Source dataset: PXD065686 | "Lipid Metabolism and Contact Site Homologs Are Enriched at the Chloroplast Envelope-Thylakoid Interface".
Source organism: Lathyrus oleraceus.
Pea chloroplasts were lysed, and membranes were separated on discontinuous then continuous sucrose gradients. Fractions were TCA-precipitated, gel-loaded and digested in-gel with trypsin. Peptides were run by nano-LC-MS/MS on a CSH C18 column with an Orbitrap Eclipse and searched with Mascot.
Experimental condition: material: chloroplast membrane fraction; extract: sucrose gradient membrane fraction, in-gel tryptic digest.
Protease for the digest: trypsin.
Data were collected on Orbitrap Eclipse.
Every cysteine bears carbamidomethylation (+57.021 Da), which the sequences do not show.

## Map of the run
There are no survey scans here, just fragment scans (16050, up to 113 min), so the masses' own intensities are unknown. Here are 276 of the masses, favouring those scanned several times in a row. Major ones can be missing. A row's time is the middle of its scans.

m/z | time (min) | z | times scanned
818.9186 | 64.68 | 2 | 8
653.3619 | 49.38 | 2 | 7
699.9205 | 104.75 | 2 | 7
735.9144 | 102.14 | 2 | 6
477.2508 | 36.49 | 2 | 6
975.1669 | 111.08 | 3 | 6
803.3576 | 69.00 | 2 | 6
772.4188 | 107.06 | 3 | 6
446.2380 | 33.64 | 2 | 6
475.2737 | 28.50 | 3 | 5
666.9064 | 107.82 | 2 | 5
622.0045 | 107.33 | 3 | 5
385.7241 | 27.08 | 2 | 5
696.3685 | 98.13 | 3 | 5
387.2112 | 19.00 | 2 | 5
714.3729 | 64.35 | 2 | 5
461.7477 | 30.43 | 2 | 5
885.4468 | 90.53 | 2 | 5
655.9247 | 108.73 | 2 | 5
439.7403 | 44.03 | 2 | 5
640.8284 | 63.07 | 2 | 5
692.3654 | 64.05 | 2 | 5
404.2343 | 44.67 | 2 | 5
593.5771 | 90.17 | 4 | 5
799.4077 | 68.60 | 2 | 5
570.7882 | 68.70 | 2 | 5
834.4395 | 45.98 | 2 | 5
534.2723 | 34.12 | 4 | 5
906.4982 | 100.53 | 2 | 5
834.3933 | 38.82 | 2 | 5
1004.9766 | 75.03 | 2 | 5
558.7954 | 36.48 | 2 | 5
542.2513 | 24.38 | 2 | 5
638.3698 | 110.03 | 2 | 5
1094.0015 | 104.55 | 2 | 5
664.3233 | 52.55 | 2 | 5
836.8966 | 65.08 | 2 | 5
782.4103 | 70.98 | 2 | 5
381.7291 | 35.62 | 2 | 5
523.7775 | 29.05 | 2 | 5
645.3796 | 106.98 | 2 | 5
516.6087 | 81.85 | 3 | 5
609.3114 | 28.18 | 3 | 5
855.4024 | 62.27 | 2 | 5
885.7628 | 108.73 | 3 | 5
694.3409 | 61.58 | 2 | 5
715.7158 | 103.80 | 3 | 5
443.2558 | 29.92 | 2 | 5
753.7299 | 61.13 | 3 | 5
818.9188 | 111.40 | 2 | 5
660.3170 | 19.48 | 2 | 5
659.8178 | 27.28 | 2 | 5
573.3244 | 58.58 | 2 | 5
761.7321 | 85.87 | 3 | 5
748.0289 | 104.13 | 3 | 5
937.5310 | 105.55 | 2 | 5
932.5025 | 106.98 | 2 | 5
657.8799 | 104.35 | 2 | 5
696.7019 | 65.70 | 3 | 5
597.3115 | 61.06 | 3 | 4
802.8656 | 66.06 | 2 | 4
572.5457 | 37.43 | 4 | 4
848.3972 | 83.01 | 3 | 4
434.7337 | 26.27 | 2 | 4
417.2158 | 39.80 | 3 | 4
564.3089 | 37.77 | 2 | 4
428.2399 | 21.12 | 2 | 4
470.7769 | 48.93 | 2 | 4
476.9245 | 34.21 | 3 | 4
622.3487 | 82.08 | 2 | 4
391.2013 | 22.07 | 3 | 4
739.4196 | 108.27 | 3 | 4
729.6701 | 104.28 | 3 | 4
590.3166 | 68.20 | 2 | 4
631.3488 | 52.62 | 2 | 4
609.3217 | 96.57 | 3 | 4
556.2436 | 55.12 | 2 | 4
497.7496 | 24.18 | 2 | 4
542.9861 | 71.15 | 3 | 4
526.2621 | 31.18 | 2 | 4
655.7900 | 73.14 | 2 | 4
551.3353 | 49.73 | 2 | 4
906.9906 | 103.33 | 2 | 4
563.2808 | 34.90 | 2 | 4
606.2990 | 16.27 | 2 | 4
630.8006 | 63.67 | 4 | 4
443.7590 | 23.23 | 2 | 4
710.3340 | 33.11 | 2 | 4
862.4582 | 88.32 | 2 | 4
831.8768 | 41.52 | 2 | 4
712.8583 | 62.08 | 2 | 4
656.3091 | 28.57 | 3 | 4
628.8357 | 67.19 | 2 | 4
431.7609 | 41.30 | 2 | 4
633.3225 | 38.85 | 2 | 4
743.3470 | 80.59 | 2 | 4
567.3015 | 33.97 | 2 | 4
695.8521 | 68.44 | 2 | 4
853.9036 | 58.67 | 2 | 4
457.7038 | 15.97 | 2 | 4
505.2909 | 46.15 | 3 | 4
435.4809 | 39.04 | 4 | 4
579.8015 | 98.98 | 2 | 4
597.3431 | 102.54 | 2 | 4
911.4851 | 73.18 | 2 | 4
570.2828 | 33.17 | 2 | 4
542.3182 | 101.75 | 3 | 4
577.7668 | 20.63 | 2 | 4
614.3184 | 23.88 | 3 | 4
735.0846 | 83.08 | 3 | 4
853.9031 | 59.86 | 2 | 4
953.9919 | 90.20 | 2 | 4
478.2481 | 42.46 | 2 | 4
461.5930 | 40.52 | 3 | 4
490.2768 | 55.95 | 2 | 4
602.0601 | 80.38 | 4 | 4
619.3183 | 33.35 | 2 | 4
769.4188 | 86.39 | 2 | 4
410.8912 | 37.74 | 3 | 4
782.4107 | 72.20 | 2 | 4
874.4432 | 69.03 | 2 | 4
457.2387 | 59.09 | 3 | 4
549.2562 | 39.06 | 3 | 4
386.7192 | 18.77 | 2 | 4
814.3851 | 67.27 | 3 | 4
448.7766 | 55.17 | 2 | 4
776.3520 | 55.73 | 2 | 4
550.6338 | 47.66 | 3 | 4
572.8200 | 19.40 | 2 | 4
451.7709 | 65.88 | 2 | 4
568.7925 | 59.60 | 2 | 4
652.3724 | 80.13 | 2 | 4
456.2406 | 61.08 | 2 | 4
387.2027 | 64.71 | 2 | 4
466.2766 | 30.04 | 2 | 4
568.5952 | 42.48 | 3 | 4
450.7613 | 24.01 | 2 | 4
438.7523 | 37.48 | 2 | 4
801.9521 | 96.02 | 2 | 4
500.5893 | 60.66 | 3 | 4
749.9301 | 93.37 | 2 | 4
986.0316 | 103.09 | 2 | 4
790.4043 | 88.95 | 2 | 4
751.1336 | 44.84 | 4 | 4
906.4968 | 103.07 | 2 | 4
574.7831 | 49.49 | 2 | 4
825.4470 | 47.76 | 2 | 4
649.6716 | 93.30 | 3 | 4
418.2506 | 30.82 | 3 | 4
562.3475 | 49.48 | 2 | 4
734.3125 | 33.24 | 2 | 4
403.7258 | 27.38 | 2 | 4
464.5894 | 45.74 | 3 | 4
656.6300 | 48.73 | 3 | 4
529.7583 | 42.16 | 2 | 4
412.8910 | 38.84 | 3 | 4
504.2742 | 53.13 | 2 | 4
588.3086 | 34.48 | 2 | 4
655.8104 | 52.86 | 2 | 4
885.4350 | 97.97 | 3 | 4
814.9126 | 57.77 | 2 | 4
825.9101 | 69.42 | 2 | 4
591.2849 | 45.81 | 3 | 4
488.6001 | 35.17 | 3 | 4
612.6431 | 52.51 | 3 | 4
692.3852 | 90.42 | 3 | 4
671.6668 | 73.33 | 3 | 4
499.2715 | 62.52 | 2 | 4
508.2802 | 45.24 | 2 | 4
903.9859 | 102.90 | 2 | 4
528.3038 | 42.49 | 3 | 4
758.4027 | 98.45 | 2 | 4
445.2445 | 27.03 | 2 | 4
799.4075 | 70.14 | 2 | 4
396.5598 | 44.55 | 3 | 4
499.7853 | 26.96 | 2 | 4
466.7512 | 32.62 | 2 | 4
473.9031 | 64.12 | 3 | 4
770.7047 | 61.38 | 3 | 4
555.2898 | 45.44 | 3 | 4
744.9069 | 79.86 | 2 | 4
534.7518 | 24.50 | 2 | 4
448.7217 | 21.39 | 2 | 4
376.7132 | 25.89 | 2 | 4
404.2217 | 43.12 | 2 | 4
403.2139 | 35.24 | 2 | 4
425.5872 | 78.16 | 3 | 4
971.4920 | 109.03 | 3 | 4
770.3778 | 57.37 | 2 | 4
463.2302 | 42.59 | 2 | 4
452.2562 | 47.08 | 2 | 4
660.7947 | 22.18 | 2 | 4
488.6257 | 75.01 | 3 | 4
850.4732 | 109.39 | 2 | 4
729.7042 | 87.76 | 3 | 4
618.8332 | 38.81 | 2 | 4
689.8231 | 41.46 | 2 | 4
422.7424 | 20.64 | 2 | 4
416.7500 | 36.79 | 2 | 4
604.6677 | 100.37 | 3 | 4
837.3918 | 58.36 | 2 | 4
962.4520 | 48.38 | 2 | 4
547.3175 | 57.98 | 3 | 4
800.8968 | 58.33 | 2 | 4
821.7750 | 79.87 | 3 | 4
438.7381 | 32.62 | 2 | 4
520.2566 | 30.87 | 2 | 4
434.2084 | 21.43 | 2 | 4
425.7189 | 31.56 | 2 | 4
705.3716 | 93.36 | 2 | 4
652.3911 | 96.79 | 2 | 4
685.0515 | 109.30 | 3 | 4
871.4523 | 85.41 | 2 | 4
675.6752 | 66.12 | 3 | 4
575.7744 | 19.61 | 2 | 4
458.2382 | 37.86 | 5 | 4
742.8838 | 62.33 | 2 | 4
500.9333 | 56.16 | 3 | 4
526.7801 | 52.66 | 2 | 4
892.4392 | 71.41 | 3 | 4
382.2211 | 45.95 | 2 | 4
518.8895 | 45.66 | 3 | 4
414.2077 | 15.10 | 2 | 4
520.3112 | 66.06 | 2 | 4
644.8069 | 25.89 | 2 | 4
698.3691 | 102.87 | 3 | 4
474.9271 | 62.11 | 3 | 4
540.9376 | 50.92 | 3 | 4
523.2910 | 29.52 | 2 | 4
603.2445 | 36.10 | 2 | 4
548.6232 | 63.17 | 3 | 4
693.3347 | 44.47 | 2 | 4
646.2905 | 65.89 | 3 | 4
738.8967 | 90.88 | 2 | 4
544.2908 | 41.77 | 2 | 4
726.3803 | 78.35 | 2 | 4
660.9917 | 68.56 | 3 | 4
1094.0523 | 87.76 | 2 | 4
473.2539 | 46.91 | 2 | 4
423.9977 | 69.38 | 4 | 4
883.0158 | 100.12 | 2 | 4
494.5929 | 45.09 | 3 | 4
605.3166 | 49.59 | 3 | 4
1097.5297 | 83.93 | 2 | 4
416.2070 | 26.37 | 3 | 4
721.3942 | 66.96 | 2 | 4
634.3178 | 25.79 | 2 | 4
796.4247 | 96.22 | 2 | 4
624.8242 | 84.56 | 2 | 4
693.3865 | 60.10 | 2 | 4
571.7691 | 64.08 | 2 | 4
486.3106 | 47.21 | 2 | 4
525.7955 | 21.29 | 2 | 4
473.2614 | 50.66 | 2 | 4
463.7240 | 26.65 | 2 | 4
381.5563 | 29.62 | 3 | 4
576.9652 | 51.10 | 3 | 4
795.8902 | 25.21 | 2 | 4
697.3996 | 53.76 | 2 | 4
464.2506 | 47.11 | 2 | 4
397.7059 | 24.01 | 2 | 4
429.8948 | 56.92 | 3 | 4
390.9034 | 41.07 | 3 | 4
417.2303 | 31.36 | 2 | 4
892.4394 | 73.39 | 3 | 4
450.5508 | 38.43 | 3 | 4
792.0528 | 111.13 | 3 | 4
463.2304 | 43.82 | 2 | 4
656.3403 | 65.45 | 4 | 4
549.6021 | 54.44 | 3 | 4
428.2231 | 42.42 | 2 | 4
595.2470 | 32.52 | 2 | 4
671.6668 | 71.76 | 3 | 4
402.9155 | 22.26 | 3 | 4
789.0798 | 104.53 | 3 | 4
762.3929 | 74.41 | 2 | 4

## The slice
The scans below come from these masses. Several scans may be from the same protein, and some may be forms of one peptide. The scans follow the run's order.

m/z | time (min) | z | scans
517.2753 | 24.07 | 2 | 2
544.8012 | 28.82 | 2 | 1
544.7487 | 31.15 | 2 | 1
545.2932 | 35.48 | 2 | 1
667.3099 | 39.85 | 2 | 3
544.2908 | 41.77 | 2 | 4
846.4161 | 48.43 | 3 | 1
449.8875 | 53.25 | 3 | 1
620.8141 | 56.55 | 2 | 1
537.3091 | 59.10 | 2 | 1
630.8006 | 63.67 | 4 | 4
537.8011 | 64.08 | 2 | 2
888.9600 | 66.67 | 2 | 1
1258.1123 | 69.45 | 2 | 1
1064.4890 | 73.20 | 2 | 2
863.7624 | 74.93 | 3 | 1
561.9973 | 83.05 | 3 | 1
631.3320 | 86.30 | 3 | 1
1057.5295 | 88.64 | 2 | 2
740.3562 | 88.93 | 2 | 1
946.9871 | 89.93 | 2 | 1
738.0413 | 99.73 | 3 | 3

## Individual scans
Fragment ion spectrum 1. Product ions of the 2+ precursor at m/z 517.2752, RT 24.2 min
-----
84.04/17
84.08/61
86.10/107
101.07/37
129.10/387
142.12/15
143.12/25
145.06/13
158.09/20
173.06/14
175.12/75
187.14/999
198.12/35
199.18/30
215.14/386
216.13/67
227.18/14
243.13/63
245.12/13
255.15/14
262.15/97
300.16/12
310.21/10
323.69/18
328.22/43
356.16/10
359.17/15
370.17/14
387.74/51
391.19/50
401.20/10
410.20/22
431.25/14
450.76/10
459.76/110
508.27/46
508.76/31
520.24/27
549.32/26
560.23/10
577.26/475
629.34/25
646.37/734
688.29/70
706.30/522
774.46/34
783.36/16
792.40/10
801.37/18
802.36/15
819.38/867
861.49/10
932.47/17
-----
First choice: DGSKPNFLR
Est. probability: 0.99
Fragment matches:
- 84.08: immonium K-NH3
- 86.10: immonium L/I
- 145.06: a2
- 158.09: y1-NH3
- 173.06: b2
- 175.12: y1
- 323.69: y5++
- 359.17: PNF internal
- 370.17: b4-H2O
- 387.74: y6++
- 431.25: y7++
- 450.76: y8-H2O++
- 459.76: y8++
- 508.27: precursor-H2O++
- 508.76: precursor-NH3++
- 549.32: y4
- 629.34: y5-NH3
- 646.37: y5
- 774.46: y6
- 861.49: y7
Probably co-isolated: TLLEGEESR, 2+, precursor 517.26. Ions: b2 215.14, y2 262.15, b3 328.22, y3 391.19, y4 520.24, y5 577.26, y6 706.30, y7 819.38, y8 932.47

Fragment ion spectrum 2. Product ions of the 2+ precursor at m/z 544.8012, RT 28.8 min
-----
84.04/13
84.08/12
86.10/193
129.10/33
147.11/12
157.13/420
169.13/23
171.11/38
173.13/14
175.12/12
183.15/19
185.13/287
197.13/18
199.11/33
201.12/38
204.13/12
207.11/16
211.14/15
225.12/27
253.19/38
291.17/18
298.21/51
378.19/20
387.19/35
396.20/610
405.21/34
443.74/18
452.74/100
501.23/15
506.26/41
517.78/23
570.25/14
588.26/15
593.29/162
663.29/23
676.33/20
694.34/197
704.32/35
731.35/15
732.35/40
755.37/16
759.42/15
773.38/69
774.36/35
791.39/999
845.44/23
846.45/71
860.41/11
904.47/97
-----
First choice: ALLPTSTNSGK
Est. probability: 0.99
Fragment matches:
- 84.08: immonium K-NH3
- 86.10: immonium L/I
- 129.10: y1-H2O
- 147.11: y1
- 157.13: a2
- 171.11: PT-CO internal
- 183.15: LP-CO internal
- 185.13: b2
- 199.11: PT internal
- 204.13: y2
- 211.14: LP internal
- 291.17: y3
- 298.21: b3
- 396.20: y8++
- 405.21: y4
- 443.74: y9-H2O++
- 452.74: y9++
- 501.23: PTSTN internal
- 506.26: y5
- 588.26: PTSTNS internal
- 593.29: y6
- 676.33: y7-H2O
- 694.34: y7
- 773.38: y8-H2O
- 774.36: y8-NH3
- 791.39: y8
- 904.47: y9

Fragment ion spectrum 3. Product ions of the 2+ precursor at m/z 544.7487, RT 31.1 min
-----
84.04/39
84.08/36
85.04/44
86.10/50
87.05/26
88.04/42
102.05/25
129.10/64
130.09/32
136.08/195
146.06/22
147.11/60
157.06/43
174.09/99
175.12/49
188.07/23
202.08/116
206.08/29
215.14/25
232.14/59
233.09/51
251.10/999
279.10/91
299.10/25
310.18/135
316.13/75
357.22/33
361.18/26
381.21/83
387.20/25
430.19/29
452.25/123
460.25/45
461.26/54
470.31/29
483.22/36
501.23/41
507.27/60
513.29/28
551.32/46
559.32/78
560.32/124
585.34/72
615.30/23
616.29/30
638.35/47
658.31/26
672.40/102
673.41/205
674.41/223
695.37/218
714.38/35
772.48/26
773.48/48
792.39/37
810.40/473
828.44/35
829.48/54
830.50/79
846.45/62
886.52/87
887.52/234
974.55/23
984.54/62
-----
First choice: DYDGSVAAYK
Est. probability: 0.99
Fragment matches:
- 84.08: immonium K-NH3
- 88.04: a1
- 129.10: y1-H2O
- 130.09: y1-NH3
- 136.08: immonium Y
- 147.11: y1
- 251.10: a2
- 279.10: b2
- 310.18: y2
- 381.21: y3
- 452.25: y4
- 551.32: y5
- 638.35: y6
- 695.37: y7
- 792.39: y8-H2O
- 810.40: y8
Probably co-isolated: NSGGVIVVEGR, 2+, precursor 543.80. Ions: y1 175.12, b2 202.08, y2 232.14, b4 316.13, y3 361.18, y4 460.25, y5 559.32, y6 672.40

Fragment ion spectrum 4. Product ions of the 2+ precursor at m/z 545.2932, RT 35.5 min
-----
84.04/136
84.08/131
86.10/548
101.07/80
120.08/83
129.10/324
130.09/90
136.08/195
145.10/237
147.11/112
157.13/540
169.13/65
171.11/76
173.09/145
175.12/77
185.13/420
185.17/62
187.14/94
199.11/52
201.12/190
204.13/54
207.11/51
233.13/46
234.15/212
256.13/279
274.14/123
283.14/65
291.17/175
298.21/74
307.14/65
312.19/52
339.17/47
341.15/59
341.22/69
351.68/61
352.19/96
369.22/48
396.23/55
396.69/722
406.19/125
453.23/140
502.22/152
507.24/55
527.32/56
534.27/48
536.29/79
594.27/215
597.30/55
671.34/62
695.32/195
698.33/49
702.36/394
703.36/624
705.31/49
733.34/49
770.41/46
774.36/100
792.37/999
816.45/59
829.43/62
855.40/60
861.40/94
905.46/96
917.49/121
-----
Compared with scan 2, the neutral mass is about 0.98 Da heavier. Shared peaks include scan 2's b2, b3, y1, y2 and y3. Moved by the same mass: scan 2's y4 to 406.19, y5 to 507.24, y6 to 594.27, y7 to 695.32, y8 to 792.37.
First choice: ALLPTSTN[Deamidated]SGK
Est. probability: 0.99
Fragment matches:
- 84.08: immonium K-NH3
- 86.10: immonium L/I
- 129.10: y1-H2O
- 130.09: y1-NH3
- 147.11: y1
- 157.13: a2
- 171.11: PT-CO internal
- 185.13: b2
- 199.11: PT internal
- 204.13: y2
- 274.14: y3-NH3
- 291.17: y3
- 298.21: b3
- 312.19: LPT internal
- 396.69: y8++
- 406.19: y4
- 453.23: y9++
- 502.22: PTSTN[Deamidated] internal
- 507.24: y5
- 536.29: precursor-H2O++
- 594.27: y6
- 695.32: y7
- 774.36: y8-H2O
- 792.37: y8
- 905.46: y9

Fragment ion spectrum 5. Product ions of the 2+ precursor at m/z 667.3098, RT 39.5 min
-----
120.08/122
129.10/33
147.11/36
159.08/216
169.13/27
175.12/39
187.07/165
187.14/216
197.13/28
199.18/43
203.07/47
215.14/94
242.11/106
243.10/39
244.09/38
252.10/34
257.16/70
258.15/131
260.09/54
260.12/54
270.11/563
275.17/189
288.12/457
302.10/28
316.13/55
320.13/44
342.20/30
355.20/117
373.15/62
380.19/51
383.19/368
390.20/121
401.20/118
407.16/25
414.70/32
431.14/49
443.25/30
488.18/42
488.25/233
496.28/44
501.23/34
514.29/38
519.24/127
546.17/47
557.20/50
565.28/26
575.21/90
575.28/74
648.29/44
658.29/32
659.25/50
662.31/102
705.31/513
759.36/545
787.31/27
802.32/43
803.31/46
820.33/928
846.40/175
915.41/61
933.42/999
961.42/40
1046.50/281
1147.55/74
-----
First choice: DATLLDGEEDQK
Est. probability: 0.99
Fragment matches:
- 129.10: y1-H2O
- 147.11: y1
- 159.08: a2
- 187.07: b2
- 187.14: TL-CO internal
- 197.13: TL-H2O internal
- 215.14: TL internal
- 244.09: DQ internal
- 257.16: y2-H2O
- 258.15: y2-NH3
- 260.12: a3
- 270.11: b3-H2O
- 275.17: y2
- 288.12: b3
- 302.10: DGE internal
- 342.20: LLD internal
- 383.19: b4-H2O
- 390.20: y3
- 401.20: b4
- 431.14: DGEE internal
- 443.25: TLLD internal
- 496.28: b5-H2O
- 501.23: y4-H2O
- 514.29: b5
- 519.24: y4
- 565.28: y10-H2O++
- 648.29: y5
- 705.31: y6
- 802.32: y7-H2O
- 803.31: y7-NH3
- 820.33: y7
- 915.41: y8-H2O
- 933.42: y8
- 1046.50: y9
- 1147.55: y10

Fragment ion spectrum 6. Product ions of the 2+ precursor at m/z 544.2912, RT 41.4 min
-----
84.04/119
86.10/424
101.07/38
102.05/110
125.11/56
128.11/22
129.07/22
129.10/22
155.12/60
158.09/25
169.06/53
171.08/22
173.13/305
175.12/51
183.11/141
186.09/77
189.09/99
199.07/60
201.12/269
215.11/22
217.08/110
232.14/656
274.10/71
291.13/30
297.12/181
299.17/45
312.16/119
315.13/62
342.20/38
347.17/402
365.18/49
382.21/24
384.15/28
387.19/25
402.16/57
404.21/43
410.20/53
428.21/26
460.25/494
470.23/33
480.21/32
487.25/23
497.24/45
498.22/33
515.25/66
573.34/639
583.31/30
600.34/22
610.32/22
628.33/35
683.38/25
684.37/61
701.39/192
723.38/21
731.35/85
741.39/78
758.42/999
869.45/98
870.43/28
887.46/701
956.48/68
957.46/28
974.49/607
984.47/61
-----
First choice: LSEGQLIDGR
Est. probability: 0.99
Fragment matches:
- 84.04: immonium E-H2O
- 86.10: immonium L/I
- 101.07: immonium Q
- 102.05: immonium E
- 158.09: y1-NH3
- 173.13: a2
- 175.12: y1
- 183.11: b2-H2O
- 186.09: GQ internal
- 189.09: SE-CO internal
- 199.07: SE-H2O internal
- 201.12: b2
- 215.11: y2-NH3
- 217.08: SE internal
- 232.14: y2
- 274.10: SEG internal
- 297.12: EGQ-H2O internal
- 299.17: GQL internal
- 312.16: b3-H2O
- 315.13: EGQ internal
- 342.20: y6-H2O++
- 347.17: y3
- 387.19: b4
- 402.16: SEGQ internal
- 428.21: EGQL internal
- 460.25: y4
- 487.25: a5
- 497.24: b5-H2O
- 498.22: b5-NH3
- 515.25: b5
- 573.34: y5
- 600.34: a6
- 610.32: b6-H2O
- 628.33: b6
- 683.38: y6-H2O
- 684.37: y6-NH3
- 701.39: y6
- 741.39: y7-NH3
- 758.42: y7
- 869.45: y8-H2O
- 870.43: y8-NH3
- 887.46: y8
- 956.48: y9-H2O
- 957.46: y9-NH3
- 974.49: y9

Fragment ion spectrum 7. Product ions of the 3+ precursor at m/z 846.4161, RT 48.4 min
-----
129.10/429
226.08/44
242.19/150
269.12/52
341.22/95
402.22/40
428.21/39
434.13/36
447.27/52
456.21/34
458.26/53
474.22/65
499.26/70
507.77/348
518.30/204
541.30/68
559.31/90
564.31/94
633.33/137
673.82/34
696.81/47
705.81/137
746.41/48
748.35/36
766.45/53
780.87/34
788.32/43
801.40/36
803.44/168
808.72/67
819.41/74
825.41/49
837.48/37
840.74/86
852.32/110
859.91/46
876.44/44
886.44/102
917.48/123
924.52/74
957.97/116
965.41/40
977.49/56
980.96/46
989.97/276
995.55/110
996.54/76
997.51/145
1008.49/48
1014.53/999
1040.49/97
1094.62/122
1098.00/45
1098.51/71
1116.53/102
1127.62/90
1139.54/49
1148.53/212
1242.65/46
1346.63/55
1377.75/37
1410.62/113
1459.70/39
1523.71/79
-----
First choice: IKTDTPYGTGGGM[Oxidation]DLPNGLDASGRK
Est. probability: 0.99
Fragment matches:
- 129.10: y1-H2O
- 242.19: b2
- 269.12: PNG internal
- 402.22: y8++
- 447.27: y4
- 458.26: b4
- 499.26: y10-NH3++
- 507.77: y10++
- 518.30: y5
- 541.30: b5-H2O
- 559.31: b5
- 564.31: y11++
- 633.33: y6
- 696.81: b14-H2O++
- 705.81: b14++
- 746.41: y7
- 780.87: y16++
- 803.44: y8
- 808.72: y24+++
- 840.74: precursor-NH3+++
- 859.91: y18++
- 876.44: b8
- 917.48: y9
- 957.97: y20-CH4SO++
- 977.49: b9
- 980.96: y20-H2O++
- 989.97: y20++
- 997.51: y10-NH3
- 1008.49: y21-CH4SO++
- 1014.53: y10
- 1040.49: y21++
- 1098.00: y22++
- 1098.51: y22++ isotope
- 1116.53: y23-CH4SO++
- 1127.62: y11
- 1148.53: y23++
- 1242.65: y12
- 1346.63: b14-CH4SO
- 1410.62: b14
- 1523.71: b15

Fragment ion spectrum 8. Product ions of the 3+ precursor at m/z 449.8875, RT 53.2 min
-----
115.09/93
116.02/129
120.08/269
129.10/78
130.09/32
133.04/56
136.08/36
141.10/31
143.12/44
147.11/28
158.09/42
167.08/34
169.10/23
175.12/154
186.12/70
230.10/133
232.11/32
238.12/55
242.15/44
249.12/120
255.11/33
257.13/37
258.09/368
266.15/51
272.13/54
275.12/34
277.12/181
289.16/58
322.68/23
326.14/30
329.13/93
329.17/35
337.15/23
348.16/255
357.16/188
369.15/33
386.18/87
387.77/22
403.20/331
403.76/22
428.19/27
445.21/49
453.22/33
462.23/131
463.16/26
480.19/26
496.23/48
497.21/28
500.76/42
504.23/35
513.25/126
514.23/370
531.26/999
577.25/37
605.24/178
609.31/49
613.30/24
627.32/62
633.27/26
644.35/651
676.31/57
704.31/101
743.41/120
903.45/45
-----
First choice: FEAPCVLQNNR
Est. probability: 0.99
Fragment matches:
- 120.08: immonium F
- 133.04: immonium C(cam)
- 141.10: AP-CO internal
- 158.09: y1-NH3
- 169.10: AP internal
- 175.12: y1
- 230.10: PC-CO internal
- 242.15: LQ internal
- 249.12: a2
- 258.09: PC internal
- 272.13: y2-NH3
- 277.12: b2
- 289.16: y2
- 322.68: y5++
- 329.13: APC internal
- 348.16: b3
- 357.16: PCV internal
- 386.18: y3-NH3
- 403.20: y3
- 428.19: APCV internal
- 445.21: b4
- 500.76: y8++
- 513.25: y4-H2O
- 514.23: y4-NH3
- 531.26: y4
- 577.25: a5
- 605.24: b5
- 627.32: y5-NH3
- 644.35: y5
- 676.31: a6
- 704.31: b6
- 743.41: y6
- 903.45: y7

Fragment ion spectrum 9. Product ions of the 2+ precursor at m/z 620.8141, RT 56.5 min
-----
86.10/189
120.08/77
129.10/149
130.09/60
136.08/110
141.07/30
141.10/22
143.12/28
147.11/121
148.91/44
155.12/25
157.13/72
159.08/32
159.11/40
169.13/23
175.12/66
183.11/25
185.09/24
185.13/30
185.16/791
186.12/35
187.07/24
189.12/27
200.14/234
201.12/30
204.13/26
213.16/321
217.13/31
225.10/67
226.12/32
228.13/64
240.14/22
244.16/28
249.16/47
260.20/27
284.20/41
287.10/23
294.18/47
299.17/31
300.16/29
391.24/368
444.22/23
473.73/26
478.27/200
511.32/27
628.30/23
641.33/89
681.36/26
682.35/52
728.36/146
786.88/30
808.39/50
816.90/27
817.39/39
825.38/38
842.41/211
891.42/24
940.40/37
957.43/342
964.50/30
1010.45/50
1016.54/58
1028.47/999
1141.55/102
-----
First choice: VLADNSYSPFK
Est. probability: 0.99
Fragment matches:
- 86.10: immonium L/I
- 120.08: immonium F
- 129.10: y1-H2O
- 130.09: y1-NH3
- 136.08: immonium Y
- 147.11: y1
- 157.13: LA-CO internal
- 159.08: AD-CO internal
- 185.09: SP internal
- 185.13: LA internal
- 185.16: a2
- 187.07: AD internal
- 213.16: b2
- 284.20: b3
- 294.18: y2
- 300.16: LAD internal
- 391.24: y3
- 478.27: y4
- 641.33: y5
- 728.36: y6
- 825.38: y7-NH3
- 842.41: y7
- 940.40: y8-NH3
- 957.43: y8
- 1010.45: y9-H2O
- 1028.47: y9
- 1141.55: y10

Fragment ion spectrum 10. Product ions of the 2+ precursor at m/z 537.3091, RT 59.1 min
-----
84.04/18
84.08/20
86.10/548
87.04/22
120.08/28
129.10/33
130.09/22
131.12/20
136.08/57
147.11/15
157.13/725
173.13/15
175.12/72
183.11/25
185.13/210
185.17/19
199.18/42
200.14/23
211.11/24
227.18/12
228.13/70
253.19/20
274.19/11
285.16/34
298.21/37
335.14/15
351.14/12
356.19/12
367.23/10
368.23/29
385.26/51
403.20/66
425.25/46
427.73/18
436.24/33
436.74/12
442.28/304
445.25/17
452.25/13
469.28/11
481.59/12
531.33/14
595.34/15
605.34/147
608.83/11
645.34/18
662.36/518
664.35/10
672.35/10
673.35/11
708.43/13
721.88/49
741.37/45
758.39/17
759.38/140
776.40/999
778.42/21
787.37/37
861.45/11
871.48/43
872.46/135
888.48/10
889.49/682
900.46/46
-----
First choice: AIINGYGPLR
Est. probability: 0.99
Fragment matches:
- 86.10: immonium L/I
- 136.08: immonium Y
- 157.13: a2
- 175.12: y1
- 185.13: b2
- 199.18: II-CO internal
- 200.14: IN-CO internal
- 227.18: II internal
- 228.13: IN internal
- 285.16: ING internal
- 298.21: b3
- 335.14: NGY internal
- 368.23: y3-NH3
- 385.26: y3
- 425.25: y4-NH3
- 436.74: y8-NH3++
- 442.28: y4
- 445.25: y8++
- 452.25: b5-NH3
- 469.28: b5
- 605.34: y5
- 645.34: y6-NH3
- 662.36: y6
- 759.38: y7-NH3
- 776.40: y7
- 872.46: y8-NH3
- 889.49: y8

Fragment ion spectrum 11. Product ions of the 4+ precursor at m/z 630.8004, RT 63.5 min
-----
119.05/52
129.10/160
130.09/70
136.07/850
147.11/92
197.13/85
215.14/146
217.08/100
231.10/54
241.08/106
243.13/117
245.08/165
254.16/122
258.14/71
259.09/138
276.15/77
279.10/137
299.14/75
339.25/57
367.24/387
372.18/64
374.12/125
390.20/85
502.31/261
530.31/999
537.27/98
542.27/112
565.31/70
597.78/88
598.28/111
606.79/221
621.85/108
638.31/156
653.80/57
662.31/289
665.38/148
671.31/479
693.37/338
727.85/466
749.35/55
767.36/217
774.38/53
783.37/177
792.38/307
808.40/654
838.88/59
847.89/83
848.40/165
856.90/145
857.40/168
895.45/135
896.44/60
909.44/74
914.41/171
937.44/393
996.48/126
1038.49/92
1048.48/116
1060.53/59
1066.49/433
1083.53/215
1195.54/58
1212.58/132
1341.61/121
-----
First choice: RPIYYDEEIEESTKETFNEK
Est. probability: 0.99
Fragment matches:
- 129.10: y1-H2O
- 130.09: y1-NH3
- 136.07: immonium Y
- 147.11: y1
- 215.14: EI-CO internal
- 217.08: ES internal
- 231.10: ET internal
- 241.08: EE-H2O internal
- 243.13: EI internal
- 245.08: DE internal
- 254.16: b2
- 258.14: y2-H2O
- 259.09: EE internal
- 276.15: y2
- 279.10: YD internal
- 339.25: a3
- 367.24: b3
- 372.18: EEI internal
- 374.12: DEE internal
- 390.20: y3
- 502.31: a4
- 530.31: b4
- 537.27: y4
- 542.27: y9++
- 597.78: y10-H2O++
- 598.28: y10-H2O++ isotope
- 606.79: y10++
- 638.31: y5
- 662.31: y11-H2O++
- 665.38: a5
- 671.31: y11++
- 693.37: b5
- 727.85: y12++
- 749.35: y6-H2O
- 767.36: y6
- 783.37: y13-H2O++
- 792.38: y13++
- 808.40: b6
- 847.89: y14-H2O++
- 848.40: y14-H2O++ isotope
- 856.90: y14++
- 857.40: y14++ isotope
- 895.45: y7
- 909.44: a7
- 914.41: y15++
- 937.44: b7
- 1038.49: a8
- 1048.48: b8-H2O
- 1066.49: b8
- 1083.53: y9
- 1195.54: y10-NH3
- 1212.58: y10
- 1341.61: y11

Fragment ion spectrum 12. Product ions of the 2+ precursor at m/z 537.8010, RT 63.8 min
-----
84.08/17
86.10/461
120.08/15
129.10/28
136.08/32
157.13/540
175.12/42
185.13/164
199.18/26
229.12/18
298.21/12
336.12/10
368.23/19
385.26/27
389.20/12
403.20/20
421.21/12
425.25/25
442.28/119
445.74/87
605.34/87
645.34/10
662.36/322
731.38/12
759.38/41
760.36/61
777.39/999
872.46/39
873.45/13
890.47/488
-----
Against scan 10, this peptide measures about 0.98 Da heavier. Shared peaks include scan 10's b2, b3, y1, y3, y4, y5 and y6. Shifted by that mass, divided by the ion's charge: that scan's y7 to 777.39, y8 to 890.47, y8++ to 445.74.
First choice: AIIN[Deamidated]GYGPLR
Est. probability: 0.99
Fragment matches:
- 86.10: immonium L/I
- 136.08: immonium Y
- 157.13: a2
- 175.12: y1
- 185.13: b2
- 229.12: IN[Deamidated] internal
- 298.21: b3
- 336.12: N[Deamidated]GY internal
- 368.23: y3-NH3
- 385.26: y3
- 389.20: y7++
- 425.25: y4-NH3
- 442.28: y4
- 445.74: y8++
- 605.34: y5
- 645.34: y6-NH3
- 662.36: y6
- 760.36: y7-NH3
- 777.39: y7
- 873.45: y8-NH3
- 890.47: y8

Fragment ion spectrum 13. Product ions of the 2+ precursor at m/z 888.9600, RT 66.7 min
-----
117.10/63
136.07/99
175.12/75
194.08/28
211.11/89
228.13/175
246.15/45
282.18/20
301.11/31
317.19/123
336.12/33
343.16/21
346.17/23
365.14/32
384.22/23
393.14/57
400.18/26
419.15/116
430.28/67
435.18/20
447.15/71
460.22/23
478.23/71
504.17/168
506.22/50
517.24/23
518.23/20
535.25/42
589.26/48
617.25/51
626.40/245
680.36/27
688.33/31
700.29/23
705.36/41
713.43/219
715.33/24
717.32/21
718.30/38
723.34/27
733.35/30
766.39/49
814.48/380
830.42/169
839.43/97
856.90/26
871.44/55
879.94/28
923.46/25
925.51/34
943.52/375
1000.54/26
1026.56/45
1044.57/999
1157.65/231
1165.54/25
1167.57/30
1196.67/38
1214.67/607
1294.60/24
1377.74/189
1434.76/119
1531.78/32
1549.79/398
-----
First choice: VQN[Deamidated]GYGLTETSPVIAAR
Est. probability: 0.99
Fragment matches:
- 136.07: immonium Y
- 175.12: y1
- 211.11: b2-NH3
- 228.13: b2
- 246.15: y2
- 301.11: QN[Deamidated]G internal
- 317.19: y3
- 336.12: N[Deamidated]GY internal
- 343.16: b3
- 393.14: N[Deamidated]GYG internal
- 400.18: b4
- 430.28: y4
- 626.40: y6
- 680.36: y13-H2O++
- 705.36: a7
- 713.43: y7
- 715.33: b7-H2O
- 733.35: b7
- 766.39: y15-H2O++
- 814.48: y8
- 830.42: y16-H2O++
- 839.43: y16++
- 925.51: y9-H2O
- 943.52: y9
- 1026.56: y10-H2O
- 1044.57: y10
- 1157.65: y11
- 1196.67: y12-H2O
- 1214.67: y12
- 1377.74: y13
- 1434.76: y14
- 1549.79: y15

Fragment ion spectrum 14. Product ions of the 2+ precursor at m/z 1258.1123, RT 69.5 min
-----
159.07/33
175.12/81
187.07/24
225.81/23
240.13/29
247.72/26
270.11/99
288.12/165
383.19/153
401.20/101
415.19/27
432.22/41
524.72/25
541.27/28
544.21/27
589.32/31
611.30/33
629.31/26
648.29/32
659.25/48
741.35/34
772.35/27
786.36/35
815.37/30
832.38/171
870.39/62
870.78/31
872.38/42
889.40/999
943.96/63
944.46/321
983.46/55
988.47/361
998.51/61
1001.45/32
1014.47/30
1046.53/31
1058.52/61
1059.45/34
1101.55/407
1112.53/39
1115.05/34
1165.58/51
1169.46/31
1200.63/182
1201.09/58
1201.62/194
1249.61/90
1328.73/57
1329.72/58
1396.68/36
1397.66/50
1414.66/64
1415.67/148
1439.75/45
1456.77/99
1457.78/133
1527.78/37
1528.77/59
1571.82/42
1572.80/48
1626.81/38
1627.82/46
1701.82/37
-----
Against scan 5, this peptide measures about 1181.60 Da heavier. Shared peaks include that scan's b2, b3 and b4. Shifted by that mass: that scan's y1 to 1328.73 (y12 here), y2 to 1456.77 (y13 here), y3 to 1571.82 (y14 here).
First choice: DATLLDGEEDQKVLVGPSSEQER
Est. probability: 0.99
Fragment matches:
- 159.07: a2
- 175.12: y1
- 187.07: b2
- 270.11: b3-H2O
- 288.12: b3
- 383.19: b4-H2O
- 401.20: b4
- 415.19: y3-NH3
- 432.22: y3
- 611.30: b6-H2O
- 629.31: b6
- 648.29: y5
- 815.37: b8
- 832.38: y7
- 872.38: y8-NH3
- 889.40: y8
- 943.96: y17++
- 988.47: y9
- 1001.45: y18++
- 1059.45: b10
- 1101.55: y10
- 1200.63: y11
- 1201.62: y11 isotope
- 1249.61: precursor-NH3++
- 1328.73: y12
- 1396.68: b13-H2O
- 1397.66: b13-NH3
- 1414.66: b13
- 1439.75: y13-NH3
- 1456.77: y13
- 1457.78: y13 isotope
- 1571.82: y14
- 1626.81: b15
- 1627.82: b15 isotope

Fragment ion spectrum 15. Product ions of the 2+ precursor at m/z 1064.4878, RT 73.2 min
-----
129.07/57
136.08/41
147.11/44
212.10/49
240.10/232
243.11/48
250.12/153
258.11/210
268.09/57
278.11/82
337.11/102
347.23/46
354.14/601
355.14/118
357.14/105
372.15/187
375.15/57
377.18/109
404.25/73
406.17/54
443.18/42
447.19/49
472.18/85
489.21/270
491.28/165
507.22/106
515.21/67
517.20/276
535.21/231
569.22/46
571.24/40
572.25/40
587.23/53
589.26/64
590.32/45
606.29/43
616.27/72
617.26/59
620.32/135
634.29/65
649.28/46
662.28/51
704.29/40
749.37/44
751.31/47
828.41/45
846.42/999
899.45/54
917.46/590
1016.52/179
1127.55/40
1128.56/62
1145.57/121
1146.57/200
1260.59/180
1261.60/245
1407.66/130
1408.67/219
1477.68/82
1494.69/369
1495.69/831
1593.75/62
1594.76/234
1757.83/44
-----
First choice: EQNYVSFDEVAPEESGSIK
Est. probability: 0.99
Fragment matches:
- 136.08: immonium Y
- 147.11: y1
- 240.10: b2-H2O
- 243.11: QN internal
- 250.12: NY-CO internal
- 258.11: b2
- 278.11: NY internal
- 347.23: y3
- 354.14: b3-H2O
- 372.15: b3
- 377.18: NYV internal
- 404.25: y4
- 406.17: QNY internal
- 491.28: y5
- 507.22: a4
- 517.20: b4-H2O
- 535.21: b4
- 587.23: PEESGS internal
- 606.29: a5
- 616.27: b5-H2O
- 617.26: b5-NH3
- 620.32: y6
- 634.29: b5
- 704.29: b6-NH3
- 749.37: y7
- 828.41: y8-H2O
- 846.42: y8
- 899.45: y9-H2O
- 917.46: y9
- 1016.52: y10
- 1127.55: y11-H2O
- 1145.57: y11
- 1260.59: y12
- 1261.60: y12 isotope
- 1407.66: y13
- 1408.67: y13 isotope
- 1494.69: y14
- 1593.75: y15

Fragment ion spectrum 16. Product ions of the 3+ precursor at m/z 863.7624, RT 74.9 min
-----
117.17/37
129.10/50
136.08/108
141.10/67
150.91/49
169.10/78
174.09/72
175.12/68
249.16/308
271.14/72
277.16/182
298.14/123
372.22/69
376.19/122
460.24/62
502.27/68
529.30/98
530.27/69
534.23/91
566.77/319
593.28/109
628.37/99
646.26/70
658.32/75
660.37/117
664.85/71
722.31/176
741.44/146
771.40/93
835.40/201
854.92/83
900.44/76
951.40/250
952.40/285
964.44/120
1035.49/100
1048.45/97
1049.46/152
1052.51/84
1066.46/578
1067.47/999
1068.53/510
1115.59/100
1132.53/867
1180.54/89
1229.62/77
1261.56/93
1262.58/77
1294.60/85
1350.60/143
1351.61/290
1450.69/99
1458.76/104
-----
First choice: AKDTIVLSTGENVEPAELEEAAM[Oxidation]R
Est. probability: 0.99
Fragment matches:
- 175.12: y1
- 298.14: b3-NH3
- 529.30: b5
- 566.77: y10++
- 593.28: y5
- 628.37: b6
- 658.32: y6-CH4SO
- 664.85: b13++
- 722.31: y6
- 741.44: b7
- 771.40: y7-CH4SO
- 835.40: y7
- 900.44: y8-CH4SO
- 964.44: y8
- 1035.49: y9
- 1068.53: y10-CH4SO
- 1115.59: b11
- 1132.53: y10
- 1229.62: b12
- 1261.56: y11

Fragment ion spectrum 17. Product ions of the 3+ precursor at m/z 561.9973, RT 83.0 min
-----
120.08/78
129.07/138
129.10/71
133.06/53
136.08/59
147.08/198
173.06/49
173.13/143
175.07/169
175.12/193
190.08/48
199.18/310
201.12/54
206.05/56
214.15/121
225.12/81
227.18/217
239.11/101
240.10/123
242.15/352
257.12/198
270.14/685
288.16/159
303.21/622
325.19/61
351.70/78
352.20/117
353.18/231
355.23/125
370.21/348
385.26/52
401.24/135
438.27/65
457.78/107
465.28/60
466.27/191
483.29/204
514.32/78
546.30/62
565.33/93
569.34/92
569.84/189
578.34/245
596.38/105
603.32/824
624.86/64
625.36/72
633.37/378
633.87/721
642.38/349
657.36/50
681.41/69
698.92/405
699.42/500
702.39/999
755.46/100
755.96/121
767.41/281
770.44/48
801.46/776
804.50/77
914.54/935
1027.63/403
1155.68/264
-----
First choice: SSIIQQILVVGQDKR
Est. probability: 0.99
Fragment matches:
- 147.08: a2
- 173.13: SI-CO internal
- 175.07: b2
- 175.12: y1
- 199.18: II-CO internal
- 201.12: SI internal
- 214.15: IQ-CO internal
- 227.18: II internal
- 242.15: IQ internal
- 257.12: QQ internal
- 270.14: b3-H2O
- 288.16: b3
- 303.21: y2
- 351.70: y6++
- 355.23: IIQ internal
- 370.21: IQQ internal
- 401.24: b4
- 457.78: y8++
- 483.29: IIQQ internal
- 514.32: y9++
- 546.30: y4
- 569.34: y10-H2O++
- 569.84: y10-NH3++
- 578.34: y10++
- 603.32: y5
- 633.37: y11-H2O++
- 633.87: y11-NH3++
- 642.38: y11++
- 657.36: b6
- 698.92: y12++
- 699.42: y12++ isotope
- 702.39: y6
- 755.46: y13++
- 755.96: y13++ isotope
- 770.44: b7
- 801.46: y7
- 914.54: y8
- 1027.63: y9
- 1155.68: y10

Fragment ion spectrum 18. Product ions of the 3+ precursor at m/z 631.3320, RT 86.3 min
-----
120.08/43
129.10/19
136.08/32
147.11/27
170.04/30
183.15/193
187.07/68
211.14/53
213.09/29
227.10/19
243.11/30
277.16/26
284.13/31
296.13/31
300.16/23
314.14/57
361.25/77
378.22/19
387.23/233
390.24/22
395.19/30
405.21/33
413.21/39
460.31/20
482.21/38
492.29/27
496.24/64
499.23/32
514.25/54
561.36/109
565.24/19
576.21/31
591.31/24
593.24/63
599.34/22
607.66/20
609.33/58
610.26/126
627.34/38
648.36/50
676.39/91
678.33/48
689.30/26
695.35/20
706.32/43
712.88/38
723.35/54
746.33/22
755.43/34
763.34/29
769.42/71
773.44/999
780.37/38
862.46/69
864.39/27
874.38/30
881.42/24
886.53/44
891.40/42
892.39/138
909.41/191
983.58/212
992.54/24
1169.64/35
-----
First choice: YGFNQIGEPLPDTVTLK
Est. probability: 0.99
Fragment matches:
- 120.08: immonium F
- 129.10: y1-H2O
- 136.08: immonium Y
- 147.11: y1
- 183.15: PL-CO internal
- 187.07: GE internal
- 211.14: PL internal
- 213.09: PD internal
- 227.10: EP internal
- 243.11: NQ internal
- 284.13: GEP internal
- 296.13: PDT-H2O internal
- 300.16: IGE internal
- 314.14: PDT internal
- 361.25: y3
- 378.22: y7-H2O++
- 387.23: y7++
- 413.21: PDTV internal
- 460.31: y4
- 482.21: b4
- 492.29: y9++
- 514.25: PDTVT internal
- 561.36: y5
- 593.24: b5-NH3
- 610.26: b5
- 627.34: PDTVTL internal
- 676.39: y6
- 695.35: a6
- 706.32: b6-NH3
- 723.35: b6
- 755.43: y7-H2O
- 763.34: b7-NH3
- 773.44: y7
- 780.37: b7
- 881.42: a8
- 886.53: y8
- 891.40: b8-H2O
- 892.39: b8-NH3
- 909.41: b8
- 983.58: y9
- 1169.64: y11

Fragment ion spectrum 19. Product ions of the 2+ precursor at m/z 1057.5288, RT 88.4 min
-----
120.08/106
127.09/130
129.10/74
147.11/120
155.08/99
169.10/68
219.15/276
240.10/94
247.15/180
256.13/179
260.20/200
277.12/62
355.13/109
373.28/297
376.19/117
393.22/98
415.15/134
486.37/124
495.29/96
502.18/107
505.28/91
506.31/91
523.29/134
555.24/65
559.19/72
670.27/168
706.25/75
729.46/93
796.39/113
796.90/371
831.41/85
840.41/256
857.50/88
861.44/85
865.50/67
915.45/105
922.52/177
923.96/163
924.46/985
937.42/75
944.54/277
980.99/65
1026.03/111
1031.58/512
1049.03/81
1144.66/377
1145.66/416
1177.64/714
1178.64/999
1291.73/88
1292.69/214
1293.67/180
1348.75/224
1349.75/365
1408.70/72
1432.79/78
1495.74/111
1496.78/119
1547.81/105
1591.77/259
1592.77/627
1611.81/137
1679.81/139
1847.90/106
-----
First choice: VFEQDM[Oxidation]GFLSSQNEILLK
Est. probability: 0.99
Fragment matches:
- 120.08: immonium F
- 129.10: y1-H2O
- 147.11: y1
- 219.15: a2
- 247.15: b2
- 260.20: y2
- 373.28: y3
- 376.19: b3
- 486.37: y4
- 729.46: y6
- 861.44: y15-NH3++
- 944.54: y8
- 1031.58: y9
- 1144.66: y10
- 1145.66: y10 isotope
- 1291.73: y11
- 1348.75: y12
- 1349.75: y12 isotope

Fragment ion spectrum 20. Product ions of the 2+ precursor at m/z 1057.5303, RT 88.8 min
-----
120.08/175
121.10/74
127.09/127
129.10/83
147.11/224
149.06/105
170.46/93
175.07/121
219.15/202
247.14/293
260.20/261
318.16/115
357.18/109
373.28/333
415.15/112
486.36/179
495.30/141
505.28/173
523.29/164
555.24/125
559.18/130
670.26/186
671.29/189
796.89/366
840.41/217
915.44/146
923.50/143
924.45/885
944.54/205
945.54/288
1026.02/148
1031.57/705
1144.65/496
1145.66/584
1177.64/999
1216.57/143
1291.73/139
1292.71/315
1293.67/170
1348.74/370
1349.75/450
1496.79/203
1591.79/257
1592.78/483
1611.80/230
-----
Same precursor as scan 19 and at about the same time. The peaks in common include that scan's y2, y3, y4, y8, y9, y10, y11 and y12.
First choice: VFEQDM[Oxidation]GFLSSQNEILLK
Est. probability: 0.99
Fragment matches:
- 120.08: immonium F
- 129.10: y1-H2O
- 147.11: y1
- 219.15: a2
- 247.14: b2
- 260.20: y2
- 357.18: NEI internal
- 373.28: y3
- 486.36: y4
- 944.54: y8
- 1031.57: y9
- 1144.65: y10
- 1145.66: y10 isotope
- 1291.73: y11
- 1348.74: y12
- 1349.75: y12 isotope

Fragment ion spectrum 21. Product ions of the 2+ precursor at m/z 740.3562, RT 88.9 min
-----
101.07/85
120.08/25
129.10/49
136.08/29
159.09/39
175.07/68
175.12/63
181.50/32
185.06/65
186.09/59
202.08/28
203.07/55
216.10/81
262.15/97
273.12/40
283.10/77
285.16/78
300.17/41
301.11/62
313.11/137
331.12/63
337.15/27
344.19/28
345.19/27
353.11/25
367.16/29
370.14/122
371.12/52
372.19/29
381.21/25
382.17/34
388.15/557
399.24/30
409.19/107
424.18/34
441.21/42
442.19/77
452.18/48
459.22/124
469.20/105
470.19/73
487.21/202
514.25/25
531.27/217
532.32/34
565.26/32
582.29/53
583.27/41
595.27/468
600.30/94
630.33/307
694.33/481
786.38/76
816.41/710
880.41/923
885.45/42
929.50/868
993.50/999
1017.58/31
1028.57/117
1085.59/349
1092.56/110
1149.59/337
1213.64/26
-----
First choice: DSQGVLWVWM[Oxidation]SR
Est. probability: 0.99
Fragment matches:
- 101.07: immonium Q
- 159.09: immonium W
- 175.07: a2
- 175.12: y1
- 185.06: b2-H2O
- 186.09: QG internal
- 203.07: b2
- 216.10: SQ internal
- 262.15: y2
- 273.12: SQG internal
- 285.16: QGV internal
- 300.17: LW internal
- 313.11: b3-H2O
- 331.12: b3
- 345.19: y3-CH4SO
- 370.14: b4-H2O
- 371.12: b4-NH3
- 372.19: SQGV internal
- 388.15: b4
- 399.24: VLW internal
- 409.19: y3
- 459.22: a5
- 469.20: b5-H2O
- 470.19: b5-NH3
- 487.21: b5
- 531.27: y4-CH4SO
- 582.29: b6-H2O
- 583.27: b6-NH3
- 595.27: y4
- 600.30: b6
- 630.33: y5-CH4SO
- 694.33: y5
- 786.38: b7
- 816.41: y6-CH4SO
- 880.41: y6
- 885.45: b8
- 929.50: y7-CH4SO
- 993.50: y7
- 1028.57: y8-CH4SO
- 1085.59: y9-CH4SO
- 1092.56: y8
- 1149.59: y9
- 1213.64: y10-CH4SO

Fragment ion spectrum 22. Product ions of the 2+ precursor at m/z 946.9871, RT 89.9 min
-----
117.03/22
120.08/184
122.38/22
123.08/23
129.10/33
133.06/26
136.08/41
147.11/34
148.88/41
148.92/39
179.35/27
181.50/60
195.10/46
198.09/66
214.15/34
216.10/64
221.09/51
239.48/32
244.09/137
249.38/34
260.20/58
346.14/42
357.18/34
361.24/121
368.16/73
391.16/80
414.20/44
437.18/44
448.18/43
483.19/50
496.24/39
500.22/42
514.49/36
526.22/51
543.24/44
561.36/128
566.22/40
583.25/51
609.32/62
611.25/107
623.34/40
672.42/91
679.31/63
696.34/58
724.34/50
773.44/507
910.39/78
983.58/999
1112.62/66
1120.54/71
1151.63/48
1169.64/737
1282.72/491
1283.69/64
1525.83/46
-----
Relative to scan 18, the neutral mass is about 0.99 Da heavier. The peaks in common include that scan's y1, y3, y5, y7, y9 and y11. Moved by the same mass: scan 18's b4 to 483.19, b5 to 611.25, b6 to 724.34, b8 to 910.39.
First choice: YGFN[Deamidated]QIGEPLPDTVTLK
Est. probability: 0.98
Fragment matches:
- 120.08: immonium F
- 129.10: y1-H2O
- 136.08: immonium Y
- 147.11: y1
- 216.10: N[Deamidated]Q-CO internal
- 221.09: b2
- 244.09: N[Deamidated]Q internal
- 260.20: y2
- 357.18: N[Deamidated]QI internal
- 361.24: y3
- 368.16: b3
- 391.16: FN[Deamidated]Q internal
- 414.20: N[Deamidated]QIG internal
- 448.18: GFN[Deamidated]Q internal
- 483.19: b4
- 561.36: y5
- 583.25: a5
- 611.25: b5
- 623.34: PLPDTV internal
- 696.34: a6
- 724.34: b6
- 773.44: y7
- 910.39: b8
- 983.58: y9
- 1112.62: y10
- 1120.54: b10
- 1151.63: y11-H2O
- 1169.64: y11
- 1282.72: y12

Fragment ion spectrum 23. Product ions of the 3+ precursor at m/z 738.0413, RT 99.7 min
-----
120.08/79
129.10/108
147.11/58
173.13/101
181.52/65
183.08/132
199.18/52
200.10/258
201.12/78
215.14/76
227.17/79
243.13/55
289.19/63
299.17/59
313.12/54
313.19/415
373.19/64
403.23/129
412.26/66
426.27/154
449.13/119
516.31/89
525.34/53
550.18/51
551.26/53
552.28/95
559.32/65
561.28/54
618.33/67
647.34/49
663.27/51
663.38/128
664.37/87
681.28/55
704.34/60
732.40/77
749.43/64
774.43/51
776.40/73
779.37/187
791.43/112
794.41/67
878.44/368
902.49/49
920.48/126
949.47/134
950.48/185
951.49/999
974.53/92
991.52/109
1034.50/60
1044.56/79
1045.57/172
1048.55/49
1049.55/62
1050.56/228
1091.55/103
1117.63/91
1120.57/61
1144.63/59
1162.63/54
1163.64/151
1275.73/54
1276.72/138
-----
First choice: not identified
Some peaks fit a peptide that may have been co-isolated: LGEHNIDVLEGNEQFINAAK, 3+, precursor 737.71. Ions: y1 147.11, y3 289.19, y4 403.23, y5 516.31, b5 551.26, y6 663.38, b7 779.37, b8 878.44, y8 920.48, b9 991.52, y10 1091.55, b10 1120.57

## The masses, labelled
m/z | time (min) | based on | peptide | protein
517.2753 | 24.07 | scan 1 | DGSKPNFLR | TIC55
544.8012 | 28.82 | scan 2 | ALLPTSTNSGK | Rhodanese-like domain-containing protein 4 (A0A9D5ARR1)
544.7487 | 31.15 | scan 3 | DYDGSVAAYK | Uncharacterized protein (A0A9D5A003)
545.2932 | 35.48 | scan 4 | ALLPTSTN[Deamidated]SGK | Rhodanese-like domain-containing protein 4 (A0A9D5ARR1)
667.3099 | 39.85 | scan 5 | DATLLDGEEDQK | TIC55
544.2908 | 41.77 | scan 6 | LSEGQLIDGR | TIC55
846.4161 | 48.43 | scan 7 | IKTDTPYGTGGGM[Oxidation]DLPNGLDASGRK | Photosystem II 10 kDa polypeptide, chloroplastic (A0A9D5BDU1)
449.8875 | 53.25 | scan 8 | FEAPCVLQNNR | TIC55
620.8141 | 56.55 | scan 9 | VLADNSYSPFK | 3'-5' exonuclease domain-containing protein (A0A9D4VTM3)
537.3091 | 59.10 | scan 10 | AIINGYGPLR | Omega-6 fatty acid desaturase (A0A9D4X867)
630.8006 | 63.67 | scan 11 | RPIYYDEEIEESTKETFNEK | Uncharacterized protein (A0A9D5AKI6)
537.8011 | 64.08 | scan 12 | AIIN[Deamidated]GYGPLR | Omega-6 fatty acid desaturase (A0A9D4X867)
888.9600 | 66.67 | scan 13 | VQN[Deamidated]GYGLTETSPVIAAR | Acyl-activating enzyme 16 (A0A9D4ZWQ7)
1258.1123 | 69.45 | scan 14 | DATLLDGEEDQKVLVGPSSEQER | TIC55
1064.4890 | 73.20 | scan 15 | EQNYVSFDEVAPEESGSIK | Omega-6 fatty acid desaturase (A0A9D4X867)
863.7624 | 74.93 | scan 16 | AKDTIVLSTGENVEPAELEEAAM[Oxidation]R | Acyl-activating enzyme 16 (A0A9D4ZWQ7)
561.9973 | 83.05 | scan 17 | SSIIQQILVVGQDKR | Acyl-activating enzyme 16 (A0A9D4ZWQ7)
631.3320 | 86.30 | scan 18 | YGFNQIGEPLPDTVTLK | Omega-6 fatty acid desaturase (A0A9D4X867)
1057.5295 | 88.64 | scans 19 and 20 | VFEQDM[Oxidation]GFLSSQNEILLK | TIC55
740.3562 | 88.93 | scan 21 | DSQGVLWVWM[Oxidation]SR | TIC55
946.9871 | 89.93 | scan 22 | YGFN[Deamidated]QIGEPLPDTVTLK | Omega-6 fatty acid desaturase (A0A9D4X867)
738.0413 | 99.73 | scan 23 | unknown | -

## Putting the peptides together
- Scans 1, 5, 6, 8, 14, 19, 20 and 21: 7 peptides of Protein TIC 55, chloroplastic (TIC55, O49931). These scans cover residues 66-88, 151-160, 201-212, 298-317 and 373-390 of its 553 residues.
- Scans 10, 12, 15, 18 and 22: 3 peptides of Omega-6 fatty acid desaturase (KIW84_040250, A0A9D4X867). These scans cover residues 190-206, 338-347 and 517-535 of its 545 residues.
- Scans 13, 16 and 17: 3 peptides of Acyl-activating enzyme 16 (KIW84_071919, A0A9D4ZWQ7). These scans cover residues 464-480 and 576-614 of its 709 residues.